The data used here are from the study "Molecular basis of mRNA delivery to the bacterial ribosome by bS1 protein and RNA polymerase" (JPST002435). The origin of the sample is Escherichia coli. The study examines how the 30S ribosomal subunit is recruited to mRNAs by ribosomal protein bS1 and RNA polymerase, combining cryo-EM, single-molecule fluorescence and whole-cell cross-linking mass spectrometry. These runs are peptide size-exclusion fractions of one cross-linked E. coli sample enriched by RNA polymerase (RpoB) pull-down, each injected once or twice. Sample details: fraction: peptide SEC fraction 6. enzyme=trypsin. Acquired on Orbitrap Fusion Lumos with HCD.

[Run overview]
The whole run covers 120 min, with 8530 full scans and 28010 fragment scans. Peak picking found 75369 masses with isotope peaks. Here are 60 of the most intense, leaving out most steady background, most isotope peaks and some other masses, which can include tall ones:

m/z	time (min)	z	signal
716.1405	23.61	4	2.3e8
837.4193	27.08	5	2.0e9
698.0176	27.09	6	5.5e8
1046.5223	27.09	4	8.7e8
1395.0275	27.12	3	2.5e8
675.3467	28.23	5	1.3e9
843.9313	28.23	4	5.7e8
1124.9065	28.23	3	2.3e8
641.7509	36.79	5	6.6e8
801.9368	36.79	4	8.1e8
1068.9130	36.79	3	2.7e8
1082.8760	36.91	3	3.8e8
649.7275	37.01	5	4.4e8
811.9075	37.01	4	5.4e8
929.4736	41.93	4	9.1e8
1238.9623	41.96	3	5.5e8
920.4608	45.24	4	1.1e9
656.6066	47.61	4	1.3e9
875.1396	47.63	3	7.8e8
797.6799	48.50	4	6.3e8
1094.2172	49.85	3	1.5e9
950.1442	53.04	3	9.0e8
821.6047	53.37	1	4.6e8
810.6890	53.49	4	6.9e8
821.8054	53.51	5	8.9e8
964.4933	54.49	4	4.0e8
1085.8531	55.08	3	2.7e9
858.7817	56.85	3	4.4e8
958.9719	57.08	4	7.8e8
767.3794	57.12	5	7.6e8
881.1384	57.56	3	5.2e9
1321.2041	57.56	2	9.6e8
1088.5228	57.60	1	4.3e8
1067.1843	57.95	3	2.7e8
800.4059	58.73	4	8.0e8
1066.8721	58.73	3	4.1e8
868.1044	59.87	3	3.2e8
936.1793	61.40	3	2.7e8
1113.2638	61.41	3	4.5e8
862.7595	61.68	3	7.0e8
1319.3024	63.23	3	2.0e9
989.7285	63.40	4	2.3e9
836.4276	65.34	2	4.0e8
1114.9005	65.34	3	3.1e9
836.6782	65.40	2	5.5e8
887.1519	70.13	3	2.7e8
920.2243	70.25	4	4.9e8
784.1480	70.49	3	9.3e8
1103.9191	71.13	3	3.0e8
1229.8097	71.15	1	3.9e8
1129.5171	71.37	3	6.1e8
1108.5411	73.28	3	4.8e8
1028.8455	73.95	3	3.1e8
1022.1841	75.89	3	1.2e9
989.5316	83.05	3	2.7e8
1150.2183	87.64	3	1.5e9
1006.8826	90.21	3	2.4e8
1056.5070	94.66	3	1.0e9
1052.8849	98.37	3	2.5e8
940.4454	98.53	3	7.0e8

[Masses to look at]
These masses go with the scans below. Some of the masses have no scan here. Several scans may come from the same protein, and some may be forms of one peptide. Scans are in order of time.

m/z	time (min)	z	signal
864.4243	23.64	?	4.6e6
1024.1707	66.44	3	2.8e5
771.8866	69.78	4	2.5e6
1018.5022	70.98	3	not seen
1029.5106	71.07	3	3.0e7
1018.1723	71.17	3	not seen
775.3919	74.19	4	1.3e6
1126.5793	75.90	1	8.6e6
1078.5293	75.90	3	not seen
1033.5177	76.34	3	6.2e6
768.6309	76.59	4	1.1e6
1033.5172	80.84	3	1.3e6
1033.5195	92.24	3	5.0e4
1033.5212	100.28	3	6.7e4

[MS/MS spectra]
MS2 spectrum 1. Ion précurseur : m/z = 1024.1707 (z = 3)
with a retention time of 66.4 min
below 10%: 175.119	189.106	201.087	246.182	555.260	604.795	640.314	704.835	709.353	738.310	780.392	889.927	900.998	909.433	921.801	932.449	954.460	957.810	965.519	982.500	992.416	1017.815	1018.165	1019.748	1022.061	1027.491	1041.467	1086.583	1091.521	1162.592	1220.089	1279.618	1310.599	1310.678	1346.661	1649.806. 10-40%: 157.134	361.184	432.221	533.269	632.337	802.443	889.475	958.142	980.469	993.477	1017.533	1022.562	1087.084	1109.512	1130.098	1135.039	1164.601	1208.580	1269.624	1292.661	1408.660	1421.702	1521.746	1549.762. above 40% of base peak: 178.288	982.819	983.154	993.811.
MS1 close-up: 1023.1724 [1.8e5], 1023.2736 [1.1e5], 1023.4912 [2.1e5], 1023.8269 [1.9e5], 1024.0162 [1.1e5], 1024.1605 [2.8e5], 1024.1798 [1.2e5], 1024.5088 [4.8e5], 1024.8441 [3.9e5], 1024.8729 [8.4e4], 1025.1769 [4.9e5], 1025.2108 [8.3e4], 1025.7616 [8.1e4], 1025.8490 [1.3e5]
Top hit: HEIISEAEAEVAEIQEQFQSGLVTAGER
Posterior probability: 0.99
Marked peaks: 175.119 -> y1, 201.087 -> EA internal, 361.184 -> y3, 432.221 -> y4, 533.269 -> y5, 555.260 -> b10++, 604.795 -> b11++, 632.337 -> y6, 640.314 -> b12++, 704.835 -> b13++, 709.353 -> b6, 780.392 -> b7, 802.443 -> y8, 889.475 -> y9, 889.927 -> b16++, 909.433 -> b8, 980.469 -> b9, 1017.533 -> y10, 1018.165 -> p-H2O+++, 1027.491 -> b18++, 1091.521 -> b19++, 1109.512 -> b10, 1135.039 -> b20++, 1164.601 -> y11, 1208.580 -> b11, 1220.089 -> b22++, 1269.624 -> b23++, 1279.618 -> b12, 1292.661 -> y12, 1346.661 -> b25-H2O++, 1408.660 -> b13, 1421.702 -> y13, 1521.746 -> b14, 1549.762 -> y14, 1649.806 -> b15

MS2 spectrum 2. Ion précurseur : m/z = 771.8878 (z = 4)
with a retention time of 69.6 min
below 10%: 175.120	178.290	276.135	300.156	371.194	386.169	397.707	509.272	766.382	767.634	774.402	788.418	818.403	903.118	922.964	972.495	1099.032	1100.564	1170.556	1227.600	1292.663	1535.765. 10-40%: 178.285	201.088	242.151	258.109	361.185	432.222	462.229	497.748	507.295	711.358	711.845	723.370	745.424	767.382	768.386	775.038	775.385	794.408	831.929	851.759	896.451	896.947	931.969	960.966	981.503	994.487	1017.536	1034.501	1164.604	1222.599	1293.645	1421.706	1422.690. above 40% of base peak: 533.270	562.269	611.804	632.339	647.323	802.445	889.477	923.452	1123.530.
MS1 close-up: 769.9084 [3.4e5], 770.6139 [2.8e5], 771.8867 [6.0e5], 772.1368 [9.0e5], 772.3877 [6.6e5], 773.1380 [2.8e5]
Relative to scan 1, this peptide measures about 14.03 Da heavier. Recurring here: that scan's y5, y6, y8, y9, y10, y11, y12 and y13. Shifted by that mass: scan 1's b6 to 723.370, b7 to 794.408, b8 to 923.452, b9 to 994.487, b10 to 1123.530.
Top hit: HE[Methyl]IISEAEAEVAEIQEQFQSGLVTAGER
Posterior probability: 0.80
Marked peaks: 175.120 -> y1, 201.088 -> EA internal, 242.151 -> IQ internal, 258.109 -> QE internal, 276.135 -> QF internal, 300.156 -> AEV internal, 361.185 -> y3, 371.194 -> EIQ internal, 386.169 -> QEQ internal, 397.707 -> b7++, 432.222 -> y4, 462.229 -> b8++, 497.748 -> b9++, 507.295 -> b4, 509.272 -> y10++, 533.270 -> y5, 562.269 -> b10++, 611.804 -> b11++, 632.339 -> y6, 647.323 -> b12++, 711.358 -> y13++, 711.845 -> b13++, 723.370 -> b6, 745.424 -> y7, 766.382 -> y14-H2O++, 767.382 -> p-H2O++++, 767.634 -> p-NH3++++, 768.386 -> b14++, 775.385 -> y14++, 794.408 -> b7, 802.445 -> y8, 831.929 -> y15++, 889.477 -> y9, 896.451 -> y16++, 896.947 -> y16++ isotope, 922.964 -> y17-H2O++, 923.452 -> b8, 931.969 -> y17++, 960.966 -> b17++, 972.495 -> y18-H2O++, 981.503 -> y18++, 994.487 -> b9, 1017.536 -> y10, 1034.501 -> b18++, 1123.530 -> b10, 1164.604 -> y11, 1170.556 -> b21++, 1222.599 -> b11, 1292.663 -> y12, 1293.645 -> b12, 1421.706 -> y13, 1422.690 -> b13, 1535.765 -> b14

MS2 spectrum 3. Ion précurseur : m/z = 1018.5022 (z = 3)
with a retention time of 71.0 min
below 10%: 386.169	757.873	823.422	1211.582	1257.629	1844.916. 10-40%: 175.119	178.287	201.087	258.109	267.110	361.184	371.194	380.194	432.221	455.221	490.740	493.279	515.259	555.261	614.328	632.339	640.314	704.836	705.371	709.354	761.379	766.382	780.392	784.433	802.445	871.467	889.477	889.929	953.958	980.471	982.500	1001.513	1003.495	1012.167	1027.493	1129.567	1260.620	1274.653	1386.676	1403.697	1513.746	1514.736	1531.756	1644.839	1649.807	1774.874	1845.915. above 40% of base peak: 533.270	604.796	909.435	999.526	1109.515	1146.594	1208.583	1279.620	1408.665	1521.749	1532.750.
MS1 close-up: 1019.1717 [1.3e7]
Relative to scan 1, the neutral mass is about 17.01 Da lighter. The peaks in common include that scan's b18++, y1, y3, y4, y5, y6, y8 and y9. Moved by the same mass, divided by the ion's charge: scan 1's b22++ to 1211.582, y14 to 1532.750.
Top hit: HEIISEAEAEVAEIQEQFQ[Ammonia-loss]SGLVTAGER
Posterior probability: 0.90
Marked peaks: 175.119 -> y1, 201.087 -> EA internal, 258.109 -> QE internal, 267.110 -> b2, 361.184 -> y3, 371.194 -> EIQ internal, 380.194 -> b3, 386.169 -> QEQ internal, 432.221 -> y4, 455.221 -> b8++, 490.740 -> b9++, 493.279 -> b4, 515.259 -> y5-H2O, 533.270 -> y5, 555.261 -> b10++, 604.796 -> b11++, 614.328 -> y6-H2O, 632.339 -> y6, 640.314 -> b12++, 704.836 -> b13++, 709.354 -> b6, 757.873 -> y14-H2O++, 761.379 -> b14++, 780.392 -> b7, 784.433 -> y8-H2O, 802.445 -> y8, 823.422 -> y15++, 871.467 -> y9-H2O, 889.477 -> y9, 889.929 -> b16++, 909.435 -> b8, 953.958 -> b17++, 980.471 -> b9, 982.500 -> y10-H2O, 1027.493 -> b18++, 1109.515 -> b10, 1129.567 -> y11-H2O, 1208.583 -> b11, 1211.582 -> b22++, 1257.629 -> y12-H2O, 1279.620 -> b12, 1386.676 -> y13-H2O, 1408.665 -> b13, 1514.736 -> y14-H2O, 1521.749 -> b14, 1532.750 -> y14, 1649.807 -> b15, 1774.874 -> y16, 1845.915 -> y17

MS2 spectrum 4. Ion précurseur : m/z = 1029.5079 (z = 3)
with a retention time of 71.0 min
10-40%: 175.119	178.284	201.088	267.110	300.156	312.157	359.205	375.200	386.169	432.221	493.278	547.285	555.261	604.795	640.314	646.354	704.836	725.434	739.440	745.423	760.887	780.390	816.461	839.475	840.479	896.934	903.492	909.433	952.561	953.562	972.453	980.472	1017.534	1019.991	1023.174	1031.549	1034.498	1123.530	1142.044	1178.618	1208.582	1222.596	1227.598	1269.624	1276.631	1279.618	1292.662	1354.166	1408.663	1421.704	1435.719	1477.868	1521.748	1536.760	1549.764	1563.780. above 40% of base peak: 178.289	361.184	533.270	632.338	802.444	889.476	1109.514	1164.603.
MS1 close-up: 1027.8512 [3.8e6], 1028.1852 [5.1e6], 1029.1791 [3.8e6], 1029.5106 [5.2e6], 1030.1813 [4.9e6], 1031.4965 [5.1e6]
Top hit: not identified

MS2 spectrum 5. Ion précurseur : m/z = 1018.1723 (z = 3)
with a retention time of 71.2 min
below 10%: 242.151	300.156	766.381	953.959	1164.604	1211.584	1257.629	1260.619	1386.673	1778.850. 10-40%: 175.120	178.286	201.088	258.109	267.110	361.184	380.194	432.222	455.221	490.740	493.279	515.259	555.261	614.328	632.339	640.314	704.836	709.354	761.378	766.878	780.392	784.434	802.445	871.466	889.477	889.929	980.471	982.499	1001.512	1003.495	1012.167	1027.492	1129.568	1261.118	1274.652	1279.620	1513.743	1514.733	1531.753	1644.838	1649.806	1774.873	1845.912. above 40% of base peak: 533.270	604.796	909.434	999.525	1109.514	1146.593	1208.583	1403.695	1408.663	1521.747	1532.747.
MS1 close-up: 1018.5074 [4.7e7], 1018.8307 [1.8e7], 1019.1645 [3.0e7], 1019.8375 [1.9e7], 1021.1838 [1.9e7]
Top hit: no peptide assigned

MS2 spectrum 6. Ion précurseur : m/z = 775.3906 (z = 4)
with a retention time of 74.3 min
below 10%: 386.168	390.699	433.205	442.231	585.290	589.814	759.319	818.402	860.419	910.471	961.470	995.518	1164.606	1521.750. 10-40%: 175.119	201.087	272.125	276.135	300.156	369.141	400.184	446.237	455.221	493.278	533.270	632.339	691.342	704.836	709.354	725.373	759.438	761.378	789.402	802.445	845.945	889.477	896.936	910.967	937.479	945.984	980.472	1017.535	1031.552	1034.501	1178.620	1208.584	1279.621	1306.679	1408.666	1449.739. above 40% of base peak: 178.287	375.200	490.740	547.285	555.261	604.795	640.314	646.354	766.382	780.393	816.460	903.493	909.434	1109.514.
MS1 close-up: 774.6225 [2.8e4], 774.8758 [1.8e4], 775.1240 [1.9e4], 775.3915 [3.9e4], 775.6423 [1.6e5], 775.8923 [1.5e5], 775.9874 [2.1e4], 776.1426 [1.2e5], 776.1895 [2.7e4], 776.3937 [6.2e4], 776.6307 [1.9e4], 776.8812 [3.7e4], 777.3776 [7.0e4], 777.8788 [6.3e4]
Against scan 1, the neutral mass is about 28.04 Da heavier. Recurring here: that scan's b11, b11++, b12, b12++, b13, b13++, b14 and y1. Moved by the same mass: scan 1's y13 to 1449.739.
Top hit: HEIISEAEAEVAEIQE[Methyl]QFQSGLVTAGE[Methyl]R
Posterior probability: 0.90
Marked peaks: 175.119 -> y1, 201.087 -> EA internal, 272.125 -> QE[Methyl] internal, 276.135 -> QF internal, 300.156 -> AEV internal, 375.200 -> y3, 390.699 -> b7++, 400.184 -> QE[Methyl]Q internal, 442.231 -> AEIQ internal, 446.237 -> y4, 455.221 -> b8++, 490.740 -> b9++, 493.278 -> b4, 547.285 -> y5, 555.261 -> b10++, 589.814 -> y11++, 604.795 -> b11++, 640.314 -> b12++, 646.354 -> y6, 691.342 -> b6-H2O, 704.836 -> b13++, 709.354 -> b6, 725.373 -> y13++, 759.438 -> y7, 761.378 -> b14++, 780.393 -> b7, 789.402 -> y14++, 816.460 -> y8, 845.945 -> y15++, 896.936 -> b16++, 903.493 -> y9, 909.434 -> b8, 910.471 -> y16++, 910.967 -> y16++ isotope, 937.479 -> y17-NH3++, 945.984 -> y17++, 980.472 -> b9, 995.518 -> y18++, 1031.552 -> y10, 1034.501 -> b18++, 1109.514 -> b10, 1178.620 -> y11, 1208.584 -> b11, 1279.621 -> b12, 1306.679 -> y12, 1408.666 -> b13, 1449.739 -> y13, 1521.750 -> b14

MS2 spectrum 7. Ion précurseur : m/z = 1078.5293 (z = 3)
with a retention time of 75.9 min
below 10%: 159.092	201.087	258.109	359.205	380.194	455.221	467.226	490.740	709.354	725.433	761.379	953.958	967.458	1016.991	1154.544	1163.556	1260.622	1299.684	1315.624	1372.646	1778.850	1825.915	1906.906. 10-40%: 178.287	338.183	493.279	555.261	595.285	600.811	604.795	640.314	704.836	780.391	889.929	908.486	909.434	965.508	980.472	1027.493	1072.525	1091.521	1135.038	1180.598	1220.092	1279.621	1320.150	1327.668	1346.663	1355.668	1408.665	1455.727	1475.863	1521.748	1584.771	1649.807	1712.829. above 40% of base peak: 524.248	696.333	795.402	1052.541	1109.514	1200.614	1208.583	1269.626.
Relative to scan 1, the neutral mass is about 163.08 Da heavier. Shared peaks include scan 1's b14, b15, b16++, b18++, b19++, b20++, b22++ and b23++. Moved by the same mass: that scan's y3 to 524.248 (y4 here), y4 to 595.285 (y5 here), y5 to 696.333 (y6 here), y6 to 795.402 (y7 here), y8 to 965.508 (y9 here).
Top hit: HEIISEAEAEVAEIQEQFQSGLVTAGERY
Posterior probability: 0.99
Marked peaks: 201.087 -> EA internal, 258.109 -> QE internal, 338.183 -> y2, 380.194 -> b3, 455.221 -> b8++, 467.226 -> y3, 490.740 -> b9++, 493.279 -> b4, 524.248 -> y4, 555.261 -> b10++, 595.285 -> y5, 604.795 -> b11++, 640.314 -> b12++, 696.333 -> y6, 704.836 -> b13++, 709.354 -> b6, 761.379 -> b14++, 780.391 -> b7, 795.402 -> y7, 889.929 -> b16++, 908.486 -> y8, 909.434 -> b8, 953.958 -> b17++, 965.508 -> y9, 980.472 -> b9, 1027.493 -> b18++, 1052.541 -> y10, 1072.525 -> p-H2O+++, 1091.521 -> b19++, 1109.514 -> b10, 1135.038 -> b20++, 1154.544 -> b21-H2O++, 1163.556 -> b21++, 1180.598 -> y11, 1208.583 -> b11, 1220.092 -> b22++, 1260.622 -> b23-H2O++, 1269.626 -> b23++, 1279.621 -> b12, 1320.150 -> b24++, 1327.668 -> y12, 1346.663 -> b25-H2O++, 1355.668 -> b25++, 1408.665 -> b13, 1455.727 -> y13, 1521.748 -> b14, 1584.771 -> y14, 1649.807 -> b15, 1712.829 -> y15, 1778.850 -> b16, 1825.915 -> y16, 1906.906 -> b17

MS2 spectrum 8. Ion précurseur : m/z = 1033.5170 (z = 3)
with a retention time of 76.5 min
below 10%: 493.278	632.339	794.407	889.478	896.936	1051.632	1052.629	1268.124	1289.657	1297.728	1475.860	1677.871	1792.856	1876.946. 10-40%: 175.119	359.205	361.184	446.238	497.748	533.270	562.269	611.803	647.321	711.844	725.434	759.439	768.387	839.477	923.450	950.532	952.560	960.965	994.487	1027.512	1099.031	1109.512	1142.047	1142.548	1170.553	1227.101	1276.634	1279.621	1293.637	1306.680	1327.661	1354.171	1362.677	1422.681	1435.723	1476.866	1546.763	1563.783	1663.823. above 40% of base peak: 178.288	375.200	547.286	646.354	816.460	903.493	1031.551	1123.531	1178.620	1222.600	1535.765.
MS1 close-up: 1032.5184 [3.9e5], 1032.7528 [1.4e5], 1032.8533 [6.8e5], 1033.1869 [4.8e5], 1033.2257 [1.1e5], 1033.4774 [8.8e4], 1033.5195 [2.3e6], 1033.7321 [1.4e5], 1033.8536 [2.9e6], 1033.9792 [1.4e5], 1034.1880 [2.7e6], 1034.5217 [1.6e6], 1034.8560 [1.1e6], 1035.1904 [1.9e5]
Same neutral mass as scan 6, in a different charge state, but 2 min later. A modification may sit on another residue here, which would move the fragments between the two sites. Recurring here: that scan's y5, y6, y7, y8, y9, y10, y11 and y12.
Top hit: HEIISE[Methyl]AEAEVAEIQEQFQSGLVTAGE[Methyl]R
Posterior probability: 0.75
Next best: HE[Methyl]IISEAEAEVAEIQEQFQSGLVTAGE[Methyl]R [0.05]
Marked peaks for the first candidate: 175.119 -> y1, 375.200 -> y3, 446.238 -> y4, 493.278 -> b4, 497.748 -> b9++, 547.286 -> y5, 562.269 -> b10++, 611.803 -> b11++, 646.354 -> y6, 647.321 -> b12++, 711.844 -> b13++, 759.439 -> y7, 768.387 -> b14++, 794.407 -> b7, 816.460 -> y8, 896.936 -> b16++, 903.493 -> y9, 923.450 -> b8, 960.965 -> b17++, 994.487 -> b9, 1027.512 -> p-H2O+++, 1031.551 -> y10, 1123.531 -> b10, 1142.047 -> b20++, 1142.548 -> b20++ isotope, 1170.553 -> b21++, 1178.620 -> y11, 1222.600 -> b11, 1227.101 -> b22++, 1268.124 -> b23-NH3++, 1276.634 -> b23++, 1289.657 -> y12-NH3, 1293.637 -> b12, 1306.680 -> y12, 1354.171 -> b25-NH3++, 1362.677 -> b25++, 1422.681 -> b13, 1435.723 -> y13, 1535.765 -> b14, 1546.763 -> y14-NH3, 1563.783 -> y14, 1663.823 -> b15, 1792.856 -> b16, 1876.946 -> y17

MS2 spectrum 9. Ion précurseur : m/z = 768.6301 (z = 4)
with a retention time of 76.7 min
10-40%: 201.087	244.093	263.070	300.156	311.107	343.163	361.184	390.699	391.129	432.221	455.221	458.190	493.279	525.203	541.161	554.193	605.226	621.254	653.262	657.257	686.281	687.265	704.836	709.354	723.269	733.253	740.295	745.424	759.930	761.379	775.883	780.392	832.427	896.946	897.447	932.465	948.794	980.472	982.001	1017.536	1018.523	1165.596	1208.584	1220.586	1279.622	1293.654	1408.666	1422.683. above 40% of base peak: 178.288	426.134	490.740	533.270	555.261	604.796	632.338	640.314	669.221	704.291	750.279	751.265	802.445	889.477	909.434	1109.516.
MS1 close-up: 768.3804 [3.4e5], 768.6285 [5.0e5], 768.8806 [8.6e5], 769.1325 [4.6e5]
Compared with scan 1, this peptide measures about 1.00 Da heavier. Recurring here: scan 1's b13, b13++, y3, y4, y5, y6, y8 and y9. Moved by the same mass, divided by the ion's charge: that scan's b22++ to 1220.586, y10 to 1018.523, y11 to 1165.596, y12 to 1293.654, y13 to 1422.683.
Top hit: HEIISEAEAEVAEIQEQFQ[Deamidated]SGLVTAGER
Posterior probability: 0.75
Next best: HEIISEAEAEVAEIQEQ[Deamidated]FQSGLVTAGER [0.20]
Marked peaks for the first candidate: 201.087 -> EA internal, 300.156 -> AEV internal, 361.184 -> y3, 390.699 -> b7++, 432.221 -> y4, 455.221 -> b8++, 490.740 -> b9++, 493.279 -> b4, 533.270 -> y5, 555.261 -> b10++, 604.796 -> b11++, 632.338 -> y6, 640.314 -> b12++, 704.836 -> b13++, 709.354 -> b6, 745.424 -> y7, 761.379 -> b14++, 775.883 -> y14++, 780.392 -> b7, 802.445 -> y8, 832.427 -> y15++, 889.477 -> y9, 896.946 -> y16++, 897.447 -> y16++ isotope, 909.434 -> b8, 932.465 -> y17++, 980.472 -> b9, 982.001 -> y18++, 1018.523 -> y10, 1109.516 -> b10, 1165.596 -> y11, 1208.584 -> b11, 1220.586 -> b22++, 1279.622 -> b12, 1293.654 -> y12, 1408.666 -> b13, 1422.683 -> y13

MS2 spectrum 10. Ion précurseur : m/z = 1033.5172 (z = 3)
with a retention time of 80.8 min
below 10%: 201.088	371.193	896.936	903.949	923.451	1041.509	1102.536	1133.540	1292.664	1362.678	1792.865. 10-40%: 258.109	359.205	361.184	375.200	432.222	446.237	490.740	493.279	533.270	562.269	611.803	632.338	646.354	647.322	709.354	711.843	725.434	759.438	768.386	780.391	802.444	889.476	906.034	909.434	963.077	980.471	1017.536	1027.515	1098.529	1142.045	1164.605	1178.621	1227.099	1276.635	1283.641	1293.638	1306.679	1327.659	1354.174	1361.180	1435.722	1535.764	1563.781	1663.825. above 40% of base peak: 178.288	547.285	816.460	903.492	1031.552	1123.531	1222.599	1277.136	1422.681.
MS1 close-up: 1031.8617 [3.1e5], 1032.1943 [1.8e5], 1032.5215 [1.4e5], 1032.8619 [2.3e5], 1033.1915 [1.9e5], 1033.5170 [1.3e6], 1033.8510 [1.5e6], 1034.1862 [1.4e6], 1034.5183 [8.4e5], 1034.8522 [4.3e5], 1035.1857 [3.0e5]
Same neutral mass as scan 6, in a different charge state, but 7 min later. A modification may sit on another residue here, which would move the fragments between the two sites. Shared peaks include scan 6's y5, y6, y7, y8, y9, y10, y11 and y12.
Top hit: HEIISEAEAE[Methyl]VAEIQEQFQSGLVTAGE[Methyl]R
Posterior probability: 0.85
Marked peaks: 201.088 -> EA internal, 258.109 -> QE internal, 371.193 -> EIQ internal, 375.200 -> y3, 446.237 -> y4, 490.740 -> b9++, 493.279 -> b4, 547.285 -> y5, 562.269 -> b10++, 611.803 -> b11++, 646.354 -> y6, 647.322 -> b12++, 709.354 -> b6, 711.843 -> b13++, 759.438 -> y7, 768.386 -> b14++, 780.391 -> b7, 816.460 -> y8, 896.936 -> b16++, 903.492 -> y9, 909.434 -> b8, 980.471 -> b9, 1027.515 -> p-H2O+++, 1031.552 -> y10, 1098.529 -> b19++, 1123.531 -> b10, 1133.540 -> b20-NH3++, 1142.045 -> b20++, 1178.621 -> y11, 1222.599 -> b11, 1227.099 -> b22++, 1276.635 -> b23++, 1277.136 -> b23++ isotope, 1293.638 -> b12, 1306.679 -> y12, 1354.174 -> b25-NH3++, 1362.678 -> b25++, 1422.681 -> b13, 1435.722 -> y13, 1535.764 -> b14, 1563.781 -> y14, 1663.825 -> b15, 1792.865 -> b16

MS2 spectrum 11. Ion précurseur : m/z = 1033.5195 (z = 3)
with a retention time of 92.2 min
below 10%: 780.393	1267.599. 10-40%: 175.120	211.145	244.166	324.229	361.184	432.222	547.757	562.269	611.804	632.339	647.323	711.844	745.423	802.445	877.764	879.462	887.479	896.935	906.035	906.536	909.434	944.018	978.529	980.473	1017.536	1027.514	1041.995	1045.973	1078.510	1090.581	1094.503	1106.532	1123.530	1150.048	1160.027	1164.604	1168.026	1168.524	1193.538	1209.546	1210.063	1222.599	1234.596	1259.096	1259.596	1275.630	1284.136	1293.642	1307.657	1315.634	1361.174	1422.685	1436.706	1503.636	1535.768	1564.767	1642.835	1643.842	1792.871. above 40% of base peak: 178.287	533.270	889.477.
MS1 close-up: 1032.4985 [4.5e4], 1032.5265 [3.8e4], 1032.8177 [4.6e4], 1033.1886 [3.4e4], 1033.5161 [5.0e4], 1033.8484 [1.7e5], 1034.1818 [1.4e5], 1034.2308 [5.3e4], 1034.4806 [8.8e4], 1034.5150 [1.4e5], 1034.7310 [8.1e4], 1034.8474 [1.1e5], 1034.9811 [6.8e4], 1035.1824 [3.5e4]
Top hit: unknown

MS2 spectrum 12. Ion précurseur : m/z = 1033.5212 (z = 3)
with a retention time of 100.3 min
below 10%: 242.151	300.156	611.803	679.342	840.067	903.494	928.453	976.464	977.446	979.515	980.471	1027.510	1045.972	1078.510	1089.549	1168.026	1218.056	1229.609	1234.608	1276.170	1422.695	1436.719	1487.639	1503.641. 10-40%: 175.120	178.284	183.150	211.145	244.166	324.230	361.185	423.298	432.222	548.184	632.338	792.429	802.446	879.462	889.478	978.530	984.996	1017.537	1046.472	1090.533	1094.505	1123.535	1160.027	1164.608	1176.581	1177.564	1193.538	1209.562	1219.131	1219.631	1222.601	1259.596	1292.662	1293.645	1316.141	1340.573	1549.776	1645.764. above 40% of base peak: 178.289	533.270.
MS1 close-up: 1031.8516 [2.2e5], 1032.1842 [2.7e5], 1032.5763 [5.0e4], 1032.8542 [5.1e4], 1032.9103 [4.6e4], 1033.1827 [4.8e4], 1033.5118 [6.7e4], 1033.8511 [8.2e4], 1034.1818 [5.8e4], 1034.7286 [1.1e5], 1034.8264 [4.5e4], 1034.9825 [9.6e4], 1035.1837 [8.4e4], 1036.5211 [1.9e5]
Same precursor as scan 10, but 19 min later. A modification may sit on another residue here, which would move the fragments between the two sites. The peaks in common include scan 10's b9, b10, b11, b11++ and b12.
Top hit: HEIISEAEAE[Methyl]VAE[Methyl]IQEQFQSGLVTAGER
Posterior probability: 0.50
Next best: HEIISEAEAE[Methyl]VAEIQE[Methyl]QFQSGLVTAGER [0.15]; HE[Methyl]IISEAEAEVAE[Methyl]IQEQFQSGLVTAGER [0.05]; HEIISEAE[Methyl]AEVAE[Methyl]IQEQFQSGLVTAGER [0.05]
Marked peaks for the first candidate: 175.120 -> y1, 361.185 -> y3, 432.222 -> y4, 533.270 -> y5, 611.803 -> b11++, 632.338 -> y6, 802.446 -> y8, 889.478 -> y9, 979.515 -> y18-H2O++, 980.471 -> b9, 1017.537 -> y10, 1027.510 -> p-H2O+++, 1123.535 -> b10, 1164.608 -> y11, 1177.564 -> b21++, 1222.601 -> b11, 1292.662 -> y12, 1293.645 -> b12, 1549.776 -> b14

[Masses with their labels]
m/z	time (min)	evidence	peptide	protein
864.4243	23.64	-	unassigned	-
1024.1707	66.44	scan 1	HEIISEAEAEVAEIQEQFQSGLVTAGER	rpoC
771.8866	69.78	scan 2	HE[Methyl]IISEAEAEVAEIQEQFQSGLVTAGER (uncertain)	rpoC, if the peptide is right
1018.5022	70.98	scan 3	HEIISEAEAEVAEIQEQFQ[Ammonia-loss]SGLVTAGER	rpoC
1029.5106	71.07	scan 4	unassigned	-
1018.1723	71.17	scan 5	unassigned	-
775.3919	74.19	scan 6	HEIISEAEAEVAEIQE[Methyl]QFQSGLVTAGE[Methyl]R	rpoC
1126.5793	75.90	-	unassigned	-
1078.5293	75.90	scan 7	HEIISEAEAEVAEIQEQFQSGLVTAGERY	rpoC
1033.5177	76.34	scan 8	HEIISE[Methyl]AEAEVAEIQEQFQSGLVTAGE[Methyl]R (uncertain)	rpoC, if the peptide is right
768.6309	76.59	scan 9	HEIISEAEAEVAEIQEQFQ[Deamidated]SGLVTAGER (site uncertain)	rpoC
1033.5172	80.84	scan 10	HEIISEAEAE[Methyl]VAEIQEQFQSGLVTAGE[Methyl]R	rpoC
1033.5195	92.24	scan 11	unassigned	-
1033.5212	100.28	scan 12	HEIISEAEAE[Methyl]VAE[Methyl]IQEQFQSGLVTAGER (uncertain)	rpoC, if the peptide is right

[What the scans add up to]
- Scans 1, 3, 6, 7, 9 and 10: 2 peptides of DNA-directed RNA polymerase subunit beta' (rpoC, P0A8T8). These scans cover residues 651-679 of its 1407 residues. Scans 2, 8 and 12 may belong here too.